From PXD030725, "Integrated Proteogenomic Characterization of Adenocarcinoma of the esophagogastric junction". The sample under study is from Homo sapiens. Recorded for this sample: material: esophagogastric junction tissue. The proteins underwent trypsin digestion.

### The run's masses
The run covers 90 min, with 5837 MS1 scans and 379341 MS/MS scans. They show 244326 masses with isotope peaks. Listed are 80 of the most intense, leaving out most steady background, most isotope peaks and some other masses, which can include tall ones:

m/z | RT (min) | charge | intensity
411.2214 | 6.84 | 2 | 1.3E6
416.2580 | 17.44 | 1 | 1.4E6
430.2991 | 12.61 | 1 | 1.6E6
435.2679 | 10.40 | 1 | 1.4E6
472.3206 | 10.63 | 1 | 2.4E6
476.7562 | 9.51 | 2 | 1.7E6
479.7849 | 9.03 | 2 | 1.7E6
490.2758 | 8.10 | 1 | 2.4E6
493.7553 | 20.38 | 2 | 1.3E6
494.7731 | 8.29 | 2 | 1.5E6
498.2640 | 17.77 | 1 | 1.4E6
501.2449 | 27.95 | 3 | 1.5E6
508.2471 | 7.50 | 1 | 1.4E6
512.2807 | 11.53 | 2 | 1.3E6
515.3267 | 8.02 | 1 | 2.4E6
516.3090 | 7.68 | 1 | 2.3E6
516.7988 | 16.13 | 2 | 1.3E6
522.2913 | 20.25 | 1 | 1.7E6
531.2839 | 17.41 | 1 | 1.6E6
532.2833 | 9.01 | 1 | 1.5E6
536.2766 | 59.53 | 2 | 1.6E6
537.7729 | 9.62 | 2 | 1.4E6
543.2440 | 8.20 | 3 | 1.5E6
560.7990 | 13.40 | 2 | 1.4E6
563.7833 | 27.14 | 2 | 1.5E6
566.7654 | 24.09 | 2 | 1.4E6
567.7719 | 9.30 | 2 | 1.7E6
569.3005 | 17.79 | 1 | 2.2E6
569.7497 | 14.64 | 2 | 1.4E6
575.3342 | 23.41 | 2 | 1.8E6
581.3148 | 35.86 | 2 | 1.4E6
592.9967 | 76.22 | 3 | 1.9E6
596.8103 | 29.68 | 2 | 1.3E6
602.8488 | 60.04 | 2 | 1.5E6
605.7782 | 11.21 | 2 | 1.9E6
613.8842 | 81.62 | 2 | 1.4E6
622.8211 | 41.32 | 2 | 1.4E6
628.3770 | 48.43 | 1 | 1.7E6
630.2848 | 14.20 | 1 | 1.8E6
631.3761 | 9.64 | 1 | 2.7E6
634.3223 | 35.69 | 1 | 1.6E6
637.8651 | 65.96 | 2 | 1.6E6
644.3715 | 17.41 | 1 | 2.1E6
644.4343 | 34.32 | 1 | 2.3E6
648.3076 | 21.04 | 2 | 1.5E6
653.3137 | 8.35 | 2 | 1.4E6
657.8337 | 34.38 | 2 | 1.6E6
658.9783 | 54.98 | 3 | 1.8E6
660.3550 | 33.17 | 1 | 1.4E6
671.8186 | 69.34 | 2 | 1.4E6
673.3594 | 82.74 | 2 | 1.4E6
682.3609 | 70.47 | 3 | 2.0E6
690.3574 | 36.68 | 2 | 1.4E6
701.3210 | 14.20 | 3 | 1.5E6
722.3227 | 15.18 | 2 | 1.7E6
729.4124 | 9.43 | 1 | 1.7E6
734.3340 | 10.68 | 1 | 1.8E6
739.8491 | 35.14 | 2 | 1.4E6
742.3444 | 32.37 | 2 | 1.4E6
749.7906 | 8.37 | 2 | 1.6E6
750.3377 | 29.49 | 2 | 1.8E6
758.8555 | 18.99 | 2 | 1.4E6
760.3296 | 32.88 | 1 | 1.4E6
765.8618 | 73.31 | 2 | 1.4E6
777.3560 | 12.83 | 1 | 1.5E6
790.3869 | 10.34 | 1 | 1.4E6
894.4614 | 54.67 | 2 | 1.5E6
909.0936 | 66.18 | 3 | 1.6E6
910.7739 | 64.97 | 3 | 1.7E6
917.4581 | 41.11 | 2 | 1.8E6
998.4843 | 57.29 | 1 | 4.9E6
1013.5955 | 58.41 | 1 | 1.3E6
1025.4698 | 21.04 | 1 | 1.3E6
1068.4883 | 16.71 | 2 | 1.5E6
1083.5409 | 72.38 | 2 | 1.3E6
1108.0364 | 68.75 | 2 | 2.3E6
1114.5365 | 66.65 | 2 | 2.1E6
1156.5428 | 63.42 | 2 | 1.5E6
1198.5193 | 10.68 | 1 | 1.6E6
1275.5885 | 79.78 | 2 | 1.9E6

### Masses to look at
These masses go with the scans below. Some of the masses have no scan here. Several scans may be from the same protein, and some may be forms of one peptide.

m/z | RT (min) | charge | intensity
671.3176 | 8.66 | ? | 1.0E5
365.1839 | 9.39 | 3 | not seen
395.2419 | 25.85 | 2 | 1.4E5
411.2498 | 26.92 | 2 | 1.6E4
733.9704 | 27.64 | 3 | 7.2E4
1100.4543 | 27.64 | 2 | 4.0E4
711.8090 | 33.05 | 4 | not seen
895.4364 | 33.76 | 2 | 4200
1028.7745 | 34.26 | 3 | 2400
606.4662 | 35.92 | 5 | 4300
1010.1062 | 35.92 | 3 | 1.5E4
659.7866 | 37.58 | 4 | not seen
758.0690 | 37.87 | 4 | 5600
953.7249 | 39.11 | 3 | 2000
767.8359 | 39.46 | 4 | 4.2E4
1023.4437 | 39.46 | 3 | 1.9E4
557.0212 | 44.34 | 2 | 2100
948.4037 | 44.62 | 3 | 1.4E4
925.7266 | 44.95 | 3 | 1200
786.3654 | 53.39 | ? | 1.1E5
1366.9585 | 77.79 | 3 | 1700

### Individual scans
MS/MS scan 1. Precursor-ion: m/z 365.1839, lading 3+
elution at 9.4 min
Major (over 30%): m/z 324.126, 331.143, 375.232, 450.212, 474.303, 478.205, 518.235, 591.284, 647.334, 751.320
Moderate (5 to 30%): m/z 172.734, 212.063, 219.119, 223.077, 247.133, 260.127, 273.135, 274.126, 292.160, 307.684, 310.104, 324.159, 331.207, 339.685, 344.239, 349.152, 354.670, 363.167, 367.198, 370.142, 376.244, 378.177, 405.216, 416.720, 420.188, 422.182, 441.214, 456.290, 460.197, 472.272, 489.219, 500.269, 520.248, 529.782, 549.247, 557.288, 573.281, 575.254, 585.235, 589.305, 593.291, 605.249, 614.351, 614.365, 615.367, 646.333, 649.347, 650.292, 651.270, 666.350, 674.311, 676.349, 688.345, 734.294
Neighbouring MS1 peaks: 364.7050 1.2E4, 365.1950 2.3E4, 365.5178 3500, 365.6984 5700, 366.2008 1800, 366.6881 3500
Hits: {"C(cam)LGPHGEPVK": "90%"}
Source protein: Mucin-5AC (MUC5AC, P98088)
Explained peaks:
mz,ion
472.272,y(4)
666.350,y(6)
274.126,b(2)
331.143,b(3)
751.320,b(7)

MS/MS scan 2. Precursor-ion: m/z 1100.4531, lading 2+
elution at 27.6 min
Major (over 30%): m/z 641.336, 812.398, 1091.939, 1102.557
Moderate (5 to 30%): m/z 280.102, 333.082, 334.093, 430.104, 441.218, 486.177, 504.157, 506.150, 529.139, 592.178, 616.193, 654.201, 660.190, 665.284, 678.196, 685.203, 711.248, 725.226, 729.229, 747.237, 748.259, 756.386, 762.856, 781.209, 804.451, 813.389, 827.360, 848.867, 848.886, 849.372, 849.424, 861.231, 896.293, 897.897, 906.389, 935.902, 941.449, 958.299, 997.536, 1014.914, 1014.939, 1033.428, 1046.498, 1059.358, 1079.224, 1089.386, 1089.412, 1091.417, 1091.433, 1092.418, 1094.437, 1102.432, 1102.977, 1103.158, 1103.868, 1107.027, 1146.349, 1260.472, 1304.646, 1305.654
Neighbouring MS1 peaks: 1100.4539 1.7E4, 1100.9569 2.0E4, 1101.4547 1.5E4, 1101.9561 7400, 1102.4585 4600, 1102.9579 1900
Hits: {"GNC(cam)GDSSSMYSLEGNTVEHR": "90%"}
Source protein: Mucin-5AC (MUC5AC, P98088)
Explained peaks:
mz,ion
441.218,y(3)
641.336,y(5)
812.398,y(7)
941.449,y(8)
1304.646,y(11)
848.886,y(15)++
906.389,y(16)++
1014.914,y(18)++
504.157,b(5)
896.293,b(9)
1059.358,b(10)
897.897,y(16)-NH3++
747.237,b(8)-H2O
1091.433,prec-H2O++
1091.939,prec-NH3++
1305.654,y(11) iso1

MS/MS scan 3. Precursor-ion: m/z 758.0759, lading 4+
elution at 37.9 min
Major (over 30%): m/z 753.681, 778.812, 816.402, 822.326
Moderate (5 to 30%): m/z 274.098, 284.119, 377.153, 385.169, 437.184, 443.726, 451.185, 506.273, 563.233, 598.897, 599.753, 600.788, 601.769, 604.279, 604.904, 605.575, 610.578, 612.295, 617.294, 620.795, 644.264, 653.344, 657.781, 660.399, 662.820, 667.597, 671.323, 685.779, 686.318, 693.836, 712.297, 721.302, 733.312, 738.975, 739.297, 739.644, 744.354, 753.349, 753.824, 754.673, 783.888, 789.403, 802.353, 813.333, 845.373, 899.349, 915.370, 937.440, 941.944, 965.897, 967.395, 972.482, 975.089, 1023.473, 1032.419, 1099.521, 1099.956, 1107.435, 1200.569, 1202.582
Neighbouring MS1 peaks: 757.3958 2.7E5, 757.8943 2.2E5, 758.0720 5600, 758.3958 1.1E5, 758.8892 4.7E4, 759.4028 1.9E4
Hits: {"SPAHLFYPGETWSDAGN(deam)HC(cam)VTHQC(cam)EK": "85%", "another sequence or form": "15%"}
Source protein: Mucin-5AC (MUC5AC, P98088)
Explained peaks:
mz,ion
802.353,y(6)
599.753,y(9)++
685.779,y(11)++
721.302,y(12)++
778.812,y(13)++
822.326,y(14)++
915.370,y(15)++
610.578,y(15)+++
965.897,y(16)++
644.264,y(16)+++
1107.435,y(19)++
506.273,b(5)
653.344,b(6)
816.402,b(7)
1099.521,b(10)
1200.569,b(11)
600.788,b(11)++
693.836,b(12)++
712.297,y(12)-H2O++
813.333,y(14)-H2O++
753.824,prec-NH3++++
385.169,int(PGET)

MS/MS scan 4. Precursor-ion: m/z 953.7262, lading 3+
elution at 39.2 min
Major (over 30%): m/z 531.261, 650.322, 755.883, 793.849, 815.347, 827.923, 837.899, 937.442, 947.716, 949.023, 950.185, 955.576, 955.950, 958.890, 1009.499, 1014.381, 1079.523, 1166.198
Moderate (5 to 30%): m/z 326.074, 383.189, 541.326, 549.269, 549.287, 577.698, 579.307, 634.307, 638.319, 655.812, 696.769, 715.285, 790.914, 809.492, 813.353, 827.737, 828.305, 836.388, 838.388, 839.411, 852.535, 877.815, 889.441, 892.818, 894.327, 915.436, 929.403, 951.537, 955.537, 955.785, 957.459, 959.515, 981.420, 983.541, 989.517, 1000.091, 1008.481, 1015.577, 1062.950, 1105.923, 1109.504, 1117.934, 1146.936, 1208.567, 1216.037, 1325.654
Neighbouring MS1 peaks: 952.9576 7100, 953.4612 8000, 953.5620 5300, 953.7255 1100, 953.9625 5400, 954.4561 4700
Hits: {"VGHTVGM(ox)DC(cam)QEC(cam)TC(cam)EAATWTLTC(cam)R": "85%", "another sequence or form": "15%"}
Source protein: Mucin-5AC (MUC5AC, P98088)
Explained peaks:
mz,ion
549.287,y(4)
650.322,y(5)
836.388,y(6)
937.442,y(7)
1008.481,y(8)
1079.523,y(9)
1208.567,y(10)
815.347,y(13)++
813.353,b(8)
531.261,y(4)-H2O
1146.936,b(20)-H2O++
947.716,prec-H2O+++

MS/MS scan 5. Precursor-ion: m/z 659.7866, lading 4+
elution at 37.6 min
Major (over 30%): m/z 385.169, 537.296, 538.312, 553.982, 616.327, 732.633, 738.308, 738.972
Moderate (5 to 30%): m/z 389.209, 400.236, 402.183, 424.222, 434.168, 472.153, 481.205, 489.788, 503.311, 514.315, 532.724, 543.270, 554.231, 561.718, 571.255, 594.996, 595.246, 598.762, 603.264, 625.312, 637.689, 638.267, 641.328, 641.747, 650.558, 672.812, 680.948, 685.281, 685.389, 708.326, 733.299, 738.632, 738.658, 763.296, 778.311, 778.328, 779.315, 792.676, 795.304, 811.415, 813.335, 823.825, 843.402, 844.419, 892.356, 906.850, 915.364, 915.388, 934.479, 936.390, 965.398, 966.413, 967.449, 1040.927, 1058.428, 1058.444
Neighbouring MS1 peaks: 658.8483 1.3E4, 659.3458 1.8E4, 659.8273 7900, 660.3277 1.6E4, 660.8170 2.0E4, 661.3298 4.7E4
Hits: {"LFYPGETWSDAGNHC(cam)VTHQC(cam)EK": "40%", "another sequence or form": "60%"}
Source protein: Mucin-5AC (MUC5AC, P98088), if the peptide is right
Explained peaks:
mz,ion
685.281,y(11)++
778.328,y(13)++
965.398,y(16)++
1058.428,y(18)++
738.308,y(19)+++
553.982,y(19)++++
424.222,b(3)
813.335,y(14)-NH3++
554.231,y(19)++++ iso1

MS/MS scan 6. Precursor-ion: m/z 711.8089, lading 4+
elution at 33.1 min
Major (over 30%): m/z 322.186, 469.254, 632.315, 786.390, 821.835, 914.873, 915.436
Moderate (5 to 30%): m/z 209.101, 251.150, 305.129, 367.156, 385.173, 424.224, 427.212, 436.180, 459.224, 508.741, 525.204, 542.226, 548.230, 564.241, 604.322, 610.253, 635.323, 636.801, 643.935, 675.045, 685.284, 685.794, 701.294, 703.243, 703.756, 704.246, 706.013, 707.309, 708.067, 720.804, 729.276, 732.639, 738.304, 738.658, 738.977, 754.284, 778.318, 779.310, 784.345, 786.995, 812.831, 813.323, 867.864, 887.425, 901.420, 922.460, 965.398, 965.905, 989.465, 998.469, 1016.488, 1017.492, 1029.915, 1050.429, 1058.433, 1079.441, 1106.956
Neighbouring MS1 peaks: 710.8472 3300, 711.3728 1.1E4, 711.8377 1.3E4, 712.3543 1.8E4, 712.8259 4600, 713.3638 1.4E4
Hits: {"AHLFYPGETWSDAGNHC(cam)VTHQC(cam)EK": "99%"}
Source protein: Mucin-5AC (MUC5AC, P98088)
Explained peaks:
mz,ion
436.180,y(3)
564.241,y(4)
701.294,y(5)
901.420,y(7)
685.284,y(11)++
720.804,y(12)++
778.318,y(13)++
821.835,y(14)++
548.230,y(14)+++
914.873,y(15)++
610.253,y(15)+++
965.398,y(16)++
643.935,y(16)+++
1029.915,y(17)++
1058.433,y(18)++
1106.956,y(19)++
738.304,y(19)+++
209.101,b(2)
322.186,b(3)
469.254,b(4)
632.315,b(5)
786.390,b(7)
915.436,b(8)
1016.488,b(9)
508.741,b(9)++
784.345,y(6)-H2O
812.831,y(14)-H2O++
813.323,y(14)-NH3++
998.469,b(9)-H2O
604.322,a(5)
707.309,prec-H2O++++
251.150,int(HL)
385.173,int(PGET)
424.224,int(LFY)
1017.492,b(9) iso1

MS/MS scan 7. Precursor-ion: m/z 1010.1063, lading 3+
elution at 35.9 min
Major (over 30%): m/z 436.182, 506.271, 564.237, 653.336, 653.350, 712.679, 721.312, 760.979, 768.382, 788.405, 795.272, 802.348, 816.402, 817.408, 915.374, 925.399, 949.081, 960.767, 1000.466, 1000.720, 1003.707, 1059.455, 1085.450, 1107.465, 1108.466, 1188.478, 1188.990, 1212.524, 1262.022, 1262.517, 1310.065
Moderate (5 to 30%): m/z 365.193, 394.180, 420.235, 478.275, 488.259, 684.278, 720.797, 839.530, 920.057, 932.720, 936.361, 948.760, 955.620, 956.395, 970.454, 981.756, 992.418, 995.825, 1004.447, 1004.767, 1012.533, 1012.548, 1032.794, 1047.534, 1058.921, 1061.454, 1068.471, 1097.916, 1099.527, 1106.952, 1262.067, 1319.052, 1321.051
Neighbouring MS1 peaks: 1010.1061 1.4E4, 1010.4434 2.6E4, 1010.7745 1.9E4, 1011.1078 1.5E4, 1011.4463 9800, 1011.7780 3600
Compared with scan 3, this peptide measures about 0.98 Da lighter. Shared peaks include scan 3's b(5), b(6), b(7), b(10) and y(6). Shifted by that mass, divided by the ion's charge: scan 3's y(12)++ to 720.797, y(19)++ to 1106.952.
Hits: {"SPAHLFYPGETWSDAGNHC(cam)VTHQC(cam)EK": "90%"}
Source protein: Mucin-5AC (MUC5AC, P98088)
Explained peaks:
mz,ion
436.182,y(3)
564.237,y(4)
802.348,y(6)
1061.454,y(8)
720.797,y(12)++
1106.952,y(19)++
1188.478,y(20)++
1262.022,y(21)++
506.271,b(5)
653.336,b(6)
816.402,b(7)
970.454,b(9)
1099.527,b(10)
684.278,y(5)-NH3
956.395,y(16)-H2O++
1310.065,y(22)-NH3++
488.259,b(5)-H2O
478.275,a(5)
788.405,a(7)
1004.447,prec-NH3+++
1188.990,y(20)++ iso1
1262.517,y(21)++ iso1

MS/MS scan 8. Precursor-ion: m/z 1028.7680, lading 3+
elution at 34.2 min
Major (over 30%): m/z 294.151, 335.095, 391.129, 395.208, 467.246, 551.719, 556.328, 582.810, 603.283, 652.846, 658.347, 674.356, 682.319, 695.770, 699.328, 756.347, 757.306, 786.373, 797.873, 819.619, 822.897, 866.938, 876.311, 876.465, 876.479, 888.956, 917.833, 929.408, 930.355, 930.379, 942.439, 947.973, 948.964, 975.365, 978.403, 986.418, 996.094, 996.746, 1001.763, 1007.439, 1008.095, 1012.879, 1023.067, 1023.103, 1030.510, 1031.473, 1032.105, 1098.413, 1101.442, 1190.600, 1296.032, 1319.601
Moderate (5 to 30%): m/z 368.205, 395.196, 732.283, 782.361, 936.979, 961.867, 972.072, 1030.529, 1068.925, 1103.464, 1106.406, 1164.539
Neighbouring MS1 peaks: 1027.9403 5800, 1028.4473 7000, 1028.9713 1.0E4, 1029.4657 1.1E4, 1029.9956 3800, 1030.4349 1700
Hits: {"VGHTVGM(ox)DC(cam)QEC(cam)TC(cam)EAATWTLTC(cam)RPK": "90%"}
Source protein: Mucin-5AC (MUC5AC, P98088)
Explained peaks:
mz,ion
652.846,y(11)++
1296.032,y(21)++
294.151,b(3)
395.208,b(4)
1101.442,b(10)
695.770,b(12)++
961.867,b(17)++
917.833,b(16)-NH3++
1023.103,prec-NH3+++

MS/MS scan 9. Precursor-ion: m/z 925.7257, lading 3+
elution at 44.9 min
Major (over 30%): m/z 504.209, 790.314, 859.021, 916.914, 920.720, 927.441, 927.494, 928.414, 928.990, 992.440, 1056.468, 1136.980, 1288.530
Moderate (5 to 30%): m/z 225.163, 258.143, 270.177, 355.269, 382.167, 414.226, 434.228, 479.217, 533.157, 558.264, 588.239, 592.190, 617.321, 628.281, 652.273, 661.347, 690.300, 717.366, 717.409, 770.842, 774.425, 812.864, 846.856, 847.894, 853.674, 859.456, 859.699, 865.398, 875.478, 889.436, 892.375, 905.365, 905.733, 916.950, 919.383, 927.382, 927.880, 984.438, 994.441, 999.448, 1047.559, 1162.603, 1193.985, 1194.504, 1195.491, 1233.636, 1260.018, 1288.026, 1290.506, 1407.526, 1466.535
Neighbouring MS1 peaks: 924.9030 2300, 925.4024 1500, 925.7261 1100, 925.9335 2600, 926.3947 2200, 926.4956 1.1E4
Hits: {"TVGMDC(cam)QEC(cam)TC(cam)EAATWTLTC(cam)RPK": "99%"}
Source protein: Mucin-5AC (MUC5AC, P98088)
Explained peaks:
mz,ion
661.347,y(5)
774.425,y(6)
875.478,y(7)
1162.603,y(9)
1233.636,y(10)
617.321,y(10)++
717.366,y(12)++
847.894,y(14)++
992.440,y(16)++
1056.468,y(17)++
1193.985,y(19)++
1288.026,y(21)++
859.021,y(21)+++
258.143,b(3)
504.209,b(5)
1288.530,y(21)++ iso1

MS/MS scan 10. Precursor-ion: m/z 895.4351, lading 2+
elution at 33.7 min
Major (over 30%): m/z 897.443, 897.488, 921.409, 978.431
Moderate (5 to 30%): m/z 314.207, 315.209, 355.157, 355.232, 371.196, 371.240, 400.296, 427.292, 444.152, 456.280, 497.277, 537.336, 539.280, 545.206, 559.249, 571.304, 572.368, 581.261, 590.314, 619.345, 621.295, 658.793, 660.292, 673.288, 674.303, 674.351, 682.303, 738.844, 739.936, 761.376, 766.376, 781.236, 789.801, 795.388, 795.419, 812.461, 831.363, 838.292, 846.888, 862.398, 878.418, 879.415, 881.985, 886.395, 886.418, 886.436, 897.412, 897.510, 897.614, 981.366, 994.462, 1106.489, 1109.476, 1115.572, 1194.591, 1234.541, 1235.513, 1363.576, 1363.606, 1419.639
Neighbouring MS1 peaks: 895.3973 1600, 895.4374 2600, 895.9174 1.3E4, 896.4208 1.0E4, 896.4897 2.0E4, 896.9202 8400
Hits: {"SLIIQ(deam)QQGC(cam)SSSEPVR": "65%", "SLIIQQ(deam)QGC(cam)SSSEPVR": "30%"}
Source protein: Mucin-5AC (MUC5AC, P98088)
Explained peaks for the leading candidate:
mz,ion
371.240,y(3)
674.351,y(6)
761.376,y(7)
921.409,y(8)
978.431,y(9)
1106.489,y(10)
1234.541,y(11)
1363.576,y(12)
682.303,y(12)++
738.844,y(13)++
795.388,y(14)++
314.207,b(3)
427.292,b(4)
812.461,b(7)
1419.639,b(13)
673.288,y(12)-H2O++
795.419,b(7)-NH3
886.436,prec-H2O++

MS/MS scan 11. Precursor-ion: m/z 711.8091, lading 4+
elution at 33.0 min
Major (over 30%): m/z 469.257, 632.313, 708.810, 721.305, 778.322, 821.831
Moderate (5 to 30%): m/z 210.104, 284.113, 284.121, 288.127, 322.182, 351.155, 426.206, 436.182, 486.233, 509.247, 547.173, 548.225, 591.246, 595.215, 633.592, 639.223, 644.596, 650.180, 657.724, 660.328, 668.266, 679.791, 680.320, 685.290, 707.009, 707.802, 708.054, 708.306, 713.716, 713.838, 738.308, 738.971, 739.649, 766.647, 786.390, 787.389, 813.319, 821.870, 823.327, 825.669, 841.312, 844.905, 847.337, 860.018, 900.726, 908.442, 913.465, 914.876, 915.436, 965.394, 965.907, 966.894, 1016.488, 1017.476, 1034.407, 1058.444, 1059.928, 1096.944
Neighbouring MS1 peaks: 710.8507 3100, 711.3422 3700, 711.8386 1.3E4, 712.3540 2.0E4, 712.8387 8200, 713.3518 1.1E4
Same precursor as scan 6 and at about the same time. Recurring here: scan 6's y(11)++, y(13)++, y(14)++, y(14)+++, y(15)++, y(16)++, y(18)++ and y(19)+++.
Hits: {"AHLFYPGETWSDAGNHC(cam)VTHQC(cam)EK": "99%"}
Source protein: Mucin-5AC (MUC5AC, P98088)
Explained peaks:
mz,ion
436.182,y(3)
351.155,y(5)++
685.290,y(11)++
778.322,y(13)++
821.831,y(14)++
548.225,y(14)+++
914.876,y(15)++
965.394,y(16)++
1058.444,y(18)++
738.308,y(19)+++
322.182,b(3)
469.257,b(4)
632.313,b(5)
786.390,b(7)
915.436,b(8)
1016.488,b(9)
591.246,y(9)-NH3++
813.319,y(14)-NH3++
284.121,int(PGE)

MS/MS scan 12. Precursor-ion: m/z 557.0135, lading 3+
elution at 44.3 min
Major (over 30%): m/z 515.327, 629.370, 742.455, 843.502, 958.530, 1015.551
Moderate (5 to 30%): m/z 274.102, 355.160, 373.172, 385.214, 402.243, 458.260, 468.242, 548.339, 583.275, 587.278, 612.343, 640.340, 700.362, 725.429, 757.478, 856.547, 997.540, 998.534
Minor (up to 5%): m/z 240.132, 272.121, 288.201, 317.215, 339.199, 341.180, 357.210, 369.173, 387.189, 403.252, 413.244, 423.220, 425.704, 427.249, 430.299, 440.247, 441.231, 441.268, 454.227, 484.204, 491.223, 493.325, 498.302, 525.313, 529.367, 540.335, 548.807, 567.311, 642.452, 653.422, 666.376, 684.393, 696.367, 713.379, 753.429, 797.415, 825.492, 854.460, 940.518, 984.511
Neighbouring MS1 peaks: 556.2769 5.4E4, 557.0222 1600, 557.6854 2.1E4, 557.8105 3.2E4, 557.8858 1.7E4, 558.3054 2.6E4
Hits: not identified
A peptide near this m/z would explain some peaks: VGDTLNLNLR [z=2] - b(3) 272.121, y(2) 288.201, b(4) 373.172, y(3) 402.243, y(4) 515.327, y(5) 629.370, b(7) 713.379, y(6) 742.455, y(7) 843.502, y(8) 958.530, y(9) 1015.551

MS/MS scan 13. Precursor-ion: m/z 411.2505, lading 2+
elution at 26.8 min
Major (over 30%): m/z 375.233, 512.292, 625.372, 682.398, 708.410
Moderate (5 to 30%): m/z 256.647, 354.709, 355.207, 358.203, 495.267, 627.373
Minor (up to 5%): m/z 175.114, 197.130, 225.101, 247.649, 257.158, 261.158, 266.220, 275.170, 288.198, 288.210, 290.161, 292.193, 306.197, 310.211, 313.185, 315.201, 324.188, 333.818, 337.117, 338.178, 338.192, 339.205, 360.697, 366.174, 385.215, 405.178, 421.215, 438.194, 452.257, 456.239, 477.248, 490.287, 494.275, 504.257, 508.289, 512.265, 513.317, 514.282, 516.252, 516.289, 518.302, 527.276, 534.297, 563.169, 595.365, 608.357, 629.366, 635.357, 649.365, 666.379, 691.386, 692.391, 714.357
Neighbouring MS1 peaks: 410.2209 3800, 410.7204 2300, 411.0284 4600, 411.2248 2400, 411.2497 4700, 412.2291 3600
Hits: {"VPLHSLR": "90%"}
Source protein: tRNA (uracil-5-)-methyltransferase homolog B (TRMT2B, Q96GJ1)
Explained peaks:
mz,ion
175.114,y(1)
288.198,y(2)
375.233,y(3)
512.292,y(4)
256.647,y(4)++
625.372,y(5)
313.185,y(5)++
197.130,b(2)
310.211,b(3)
534.297,b(5)
358.203,y(3)-NH3
494.275,y(4)-H2O
495.267,y(4)-NH3
247.649,y(4)-H2O++
608.357,y(5)-NH3
516.289,b(5)-H2O
629.366,b(6)-H2O
338.178,int(LHS)

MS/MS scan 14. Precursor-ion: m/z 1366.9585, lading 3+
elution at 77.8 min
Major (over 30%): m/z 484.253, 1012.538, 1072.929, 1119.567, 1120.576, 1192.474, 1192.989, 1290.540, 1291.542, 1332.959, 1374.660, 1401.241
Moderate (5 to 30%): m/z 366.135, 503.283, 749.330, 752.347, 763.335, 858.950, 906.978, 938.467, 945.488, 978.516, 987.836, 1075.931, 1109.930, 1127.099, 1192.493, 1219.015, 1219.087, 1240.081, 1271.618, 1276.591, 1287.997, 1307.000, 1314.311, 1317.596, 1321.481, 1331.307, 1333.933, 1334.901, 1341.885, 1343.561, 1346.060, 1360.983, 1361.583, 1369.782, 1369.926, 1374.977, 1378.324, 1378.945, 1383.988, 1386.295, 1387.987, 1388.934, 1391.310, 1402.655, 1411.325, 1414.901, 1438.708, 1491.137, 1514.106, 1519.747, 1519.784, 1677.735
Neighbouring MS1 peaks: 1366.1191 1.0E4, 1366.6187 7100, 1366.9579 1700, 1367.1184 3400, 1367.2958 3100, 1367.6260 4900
Hits: {"LC(cam)PLPPAC(cam)PLPGFVPVPAAPQAGQC(cam)C(cam)PQYSC(cam)AC(cam)NTSR": "60%", "another sequence or form": "40%"}
Source protein: Mucin-5AC (MUC5AC, P98088), if the peptide is right
Explained peaks:
mz,ion
1343.561,y(11)
1072.929,y(18)++
1192.493,y(21)++
1290.540,y(23)++
484.253,b(4)
1119.567,b(10)
1519.784,b(14)

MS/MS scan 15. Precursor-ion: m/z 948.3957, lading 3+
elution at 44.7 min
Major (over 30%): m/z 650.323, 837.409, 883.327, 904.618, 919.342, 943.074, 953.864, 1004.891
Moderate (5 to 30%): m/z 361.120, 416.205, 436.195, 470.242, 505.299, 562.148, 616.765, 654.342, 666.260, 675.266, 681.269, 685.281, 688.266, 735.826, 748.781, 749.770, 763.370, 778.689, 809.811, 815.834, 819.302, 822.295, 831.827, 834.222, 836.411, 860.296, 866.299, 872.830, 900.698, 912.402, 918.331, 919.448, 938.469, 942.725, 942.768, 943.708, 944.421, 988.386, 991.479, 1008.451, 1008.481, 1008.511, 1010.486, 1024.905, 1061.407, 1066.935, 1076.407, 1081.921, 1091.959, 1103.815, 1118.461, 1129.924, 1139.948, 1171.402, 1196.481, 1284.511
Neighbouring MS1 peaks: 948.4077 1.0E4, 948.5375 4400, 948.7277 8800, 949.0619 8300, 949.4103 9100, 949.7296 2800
Hits: {"VGHTVGMDC(cam)QEC(cam)TC(cam)EAATWTLTC(cam)R": "50%", "another sequence or form": "50%"}
Source protein: Mucin-5AC (MUC5AC, P98088), if the peptide is right
Explained peaks:
mz,ion
436.195,y(3)
650.323,y(5)
836.411,y(6)
1008.481,y(8)
918.331,b(16)++
953.864,b(17)++
919.448,y(7)-H2O
991.479,y(8)-NH3
1196.481,b(11)-H2O
942.725,prec-NH3+++

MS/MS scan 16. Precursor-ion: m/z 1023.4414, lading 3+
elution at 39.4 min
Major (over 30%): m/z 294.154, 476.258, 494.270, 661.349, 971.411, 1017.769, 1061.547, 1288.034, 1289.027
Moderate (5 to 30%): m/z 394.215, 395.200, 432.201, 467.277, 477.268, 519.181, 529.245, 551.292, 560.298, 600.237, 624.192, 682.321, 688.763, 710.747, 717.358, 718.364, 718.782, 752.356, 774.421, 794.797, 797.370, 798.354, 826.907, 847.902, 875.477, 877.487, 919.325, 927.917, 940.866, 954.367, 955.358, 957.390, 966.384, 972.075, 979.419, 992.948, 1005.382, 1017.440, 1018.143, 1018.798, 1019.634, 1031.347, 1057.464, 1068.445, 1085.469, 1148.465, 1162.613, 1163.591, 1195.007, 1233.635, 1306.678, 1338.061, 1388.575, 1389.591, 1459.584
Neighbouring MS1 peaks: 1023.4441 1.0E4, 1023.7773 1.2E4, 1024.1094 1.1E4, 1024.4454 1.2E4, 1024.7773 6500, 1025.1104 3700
Relative to scan 8, the neutral mass is about 15.98 Da lighter. The peaks in common include scan 8's b(3) and b(4). Moved by the same mass, divided by the ion's charge: scan 8's b(10) to 1085.469, y(21)++ to 1288.034.
Hits: {"VGHTVGMDC(cam)QEC(cam)TC(cam)EAATWTLTC(cam)RPK": "99%"}
Source protein: Mucin-5AC (MUC5AC, P98088)
Explained peaks:
mz,ion
560.298,y(4)
661.349,y(5)
774.421,y(6)
875.477,y(7)
1061.547,y(8)
1162.613,y(9)
1233.635,y(10)
717.358,y(12)++
847.902,y(14)++
927.917,y(15)++
1288.034,y(21)++
971.411,y(24)+++
294.154,b(3)
395.200,b(4)
494.270,b(5)
551.292,b(6)
682.321,b(7)
797.370,b(8)
957.390,b(9)
1085.469,b(10)
476.258,b(5)-H2O
1017.440,prec-H2O+++
1017.769,prec-NH3+++

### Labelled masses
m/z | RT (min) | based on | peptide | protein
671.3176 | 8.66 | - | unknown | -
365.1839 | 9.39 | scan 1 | C(cam)LGPHGEPVK | MUC5AC
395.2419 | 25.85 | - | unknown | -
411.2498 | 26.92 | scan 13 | VPLHSLR | TRMT2B
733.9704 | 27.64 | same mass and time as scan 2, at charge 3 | GNC(cam)GDSSSMYSLEGNTVEHR | MUC5AC
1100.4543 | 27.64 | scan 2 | GNC(cam)GDSSSMYSLEGNTVEHR | MUC5AC
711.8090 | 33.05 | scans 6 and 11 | AHLFYPGETWSDAGNHC(cam)VTHQC(cam)EK | MUC5AC
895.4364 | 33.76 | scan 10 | SLIIQ(deam)QQGC(cam)SSSEPVR (site uncertain) | MUC5AC
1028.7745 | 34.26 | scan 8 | VGHTVGM(ox)DC(cam)QEC(cam)TC(cam)EAATWTLTC(cam)RPK | MUC5AC
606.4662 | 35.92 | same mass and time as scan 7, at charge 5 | SPAHLFYPGETWSDAGNHC(cam)VTHQC(cam)EK | MUC5AC
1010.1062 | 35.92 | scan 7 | SPAHLFYPGETWSDAGNHC(cam)VTHQC(cam)EK | MUC5AC
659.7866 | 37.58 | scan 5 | LFYPGETWSDAGNHC(cam)VTHQC(cam)EK (only a guess) | MUC5AC, if the peptide is right
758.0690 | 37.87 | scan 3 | SPAHLFYPGETWSDAGN(deam)HC(cam)VTHQC(cam)EK | MUC5AC
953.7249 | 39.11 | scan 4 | VGHTVGM(ox)DC(cam)QEC(cam)TC(cam)EAATWTLTC(cam)R | MUC5AC
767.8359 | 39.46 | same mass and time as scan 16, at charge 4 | VGHTVGMDC(cam)QEC(cam)TC(cam)EAATWTLTC(cam)RPK | MUC5AC
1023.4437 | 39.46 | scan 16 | VGHTVGMDC(cam)QEC(cam)TC(cam)EAATWTLTC(cam)RPK | MUC5AC
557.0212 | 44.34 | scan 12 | unknown | -
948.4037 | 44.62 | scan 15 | VGHTVGMDC(cam)QEC(cam)TC(cam)EAATWTLTC(cam)R (uncertain) | MUC5AC, if the peptide is right
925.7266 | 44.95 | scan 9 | TVGMDC(cam)QEC(cam)TC(cam)EAATWTLTC(cam)RPK | MUC5AC
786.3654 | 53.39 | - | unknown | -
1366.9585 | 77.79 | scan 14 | LC(cam)PLPPAC(cam)PLPGFVPVPAAPQAGQC(cam)C(cam)PQYSC(cam)AC(cam)NTSR (uncertain) | MUC5AC, if the peptide is right

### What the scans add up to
- Scans 1, 2, 3, 4, 6, 7, 8, 9, 10, 11 and 16: 8 peptides of Mucin-5AC (MUC5AC, P98088). These scans cover residues 5278-5313, 5459-5484, 5538-5553 and 5559-5578 of its 5654 residues. Scans 5, 14 and 15 may belong here too.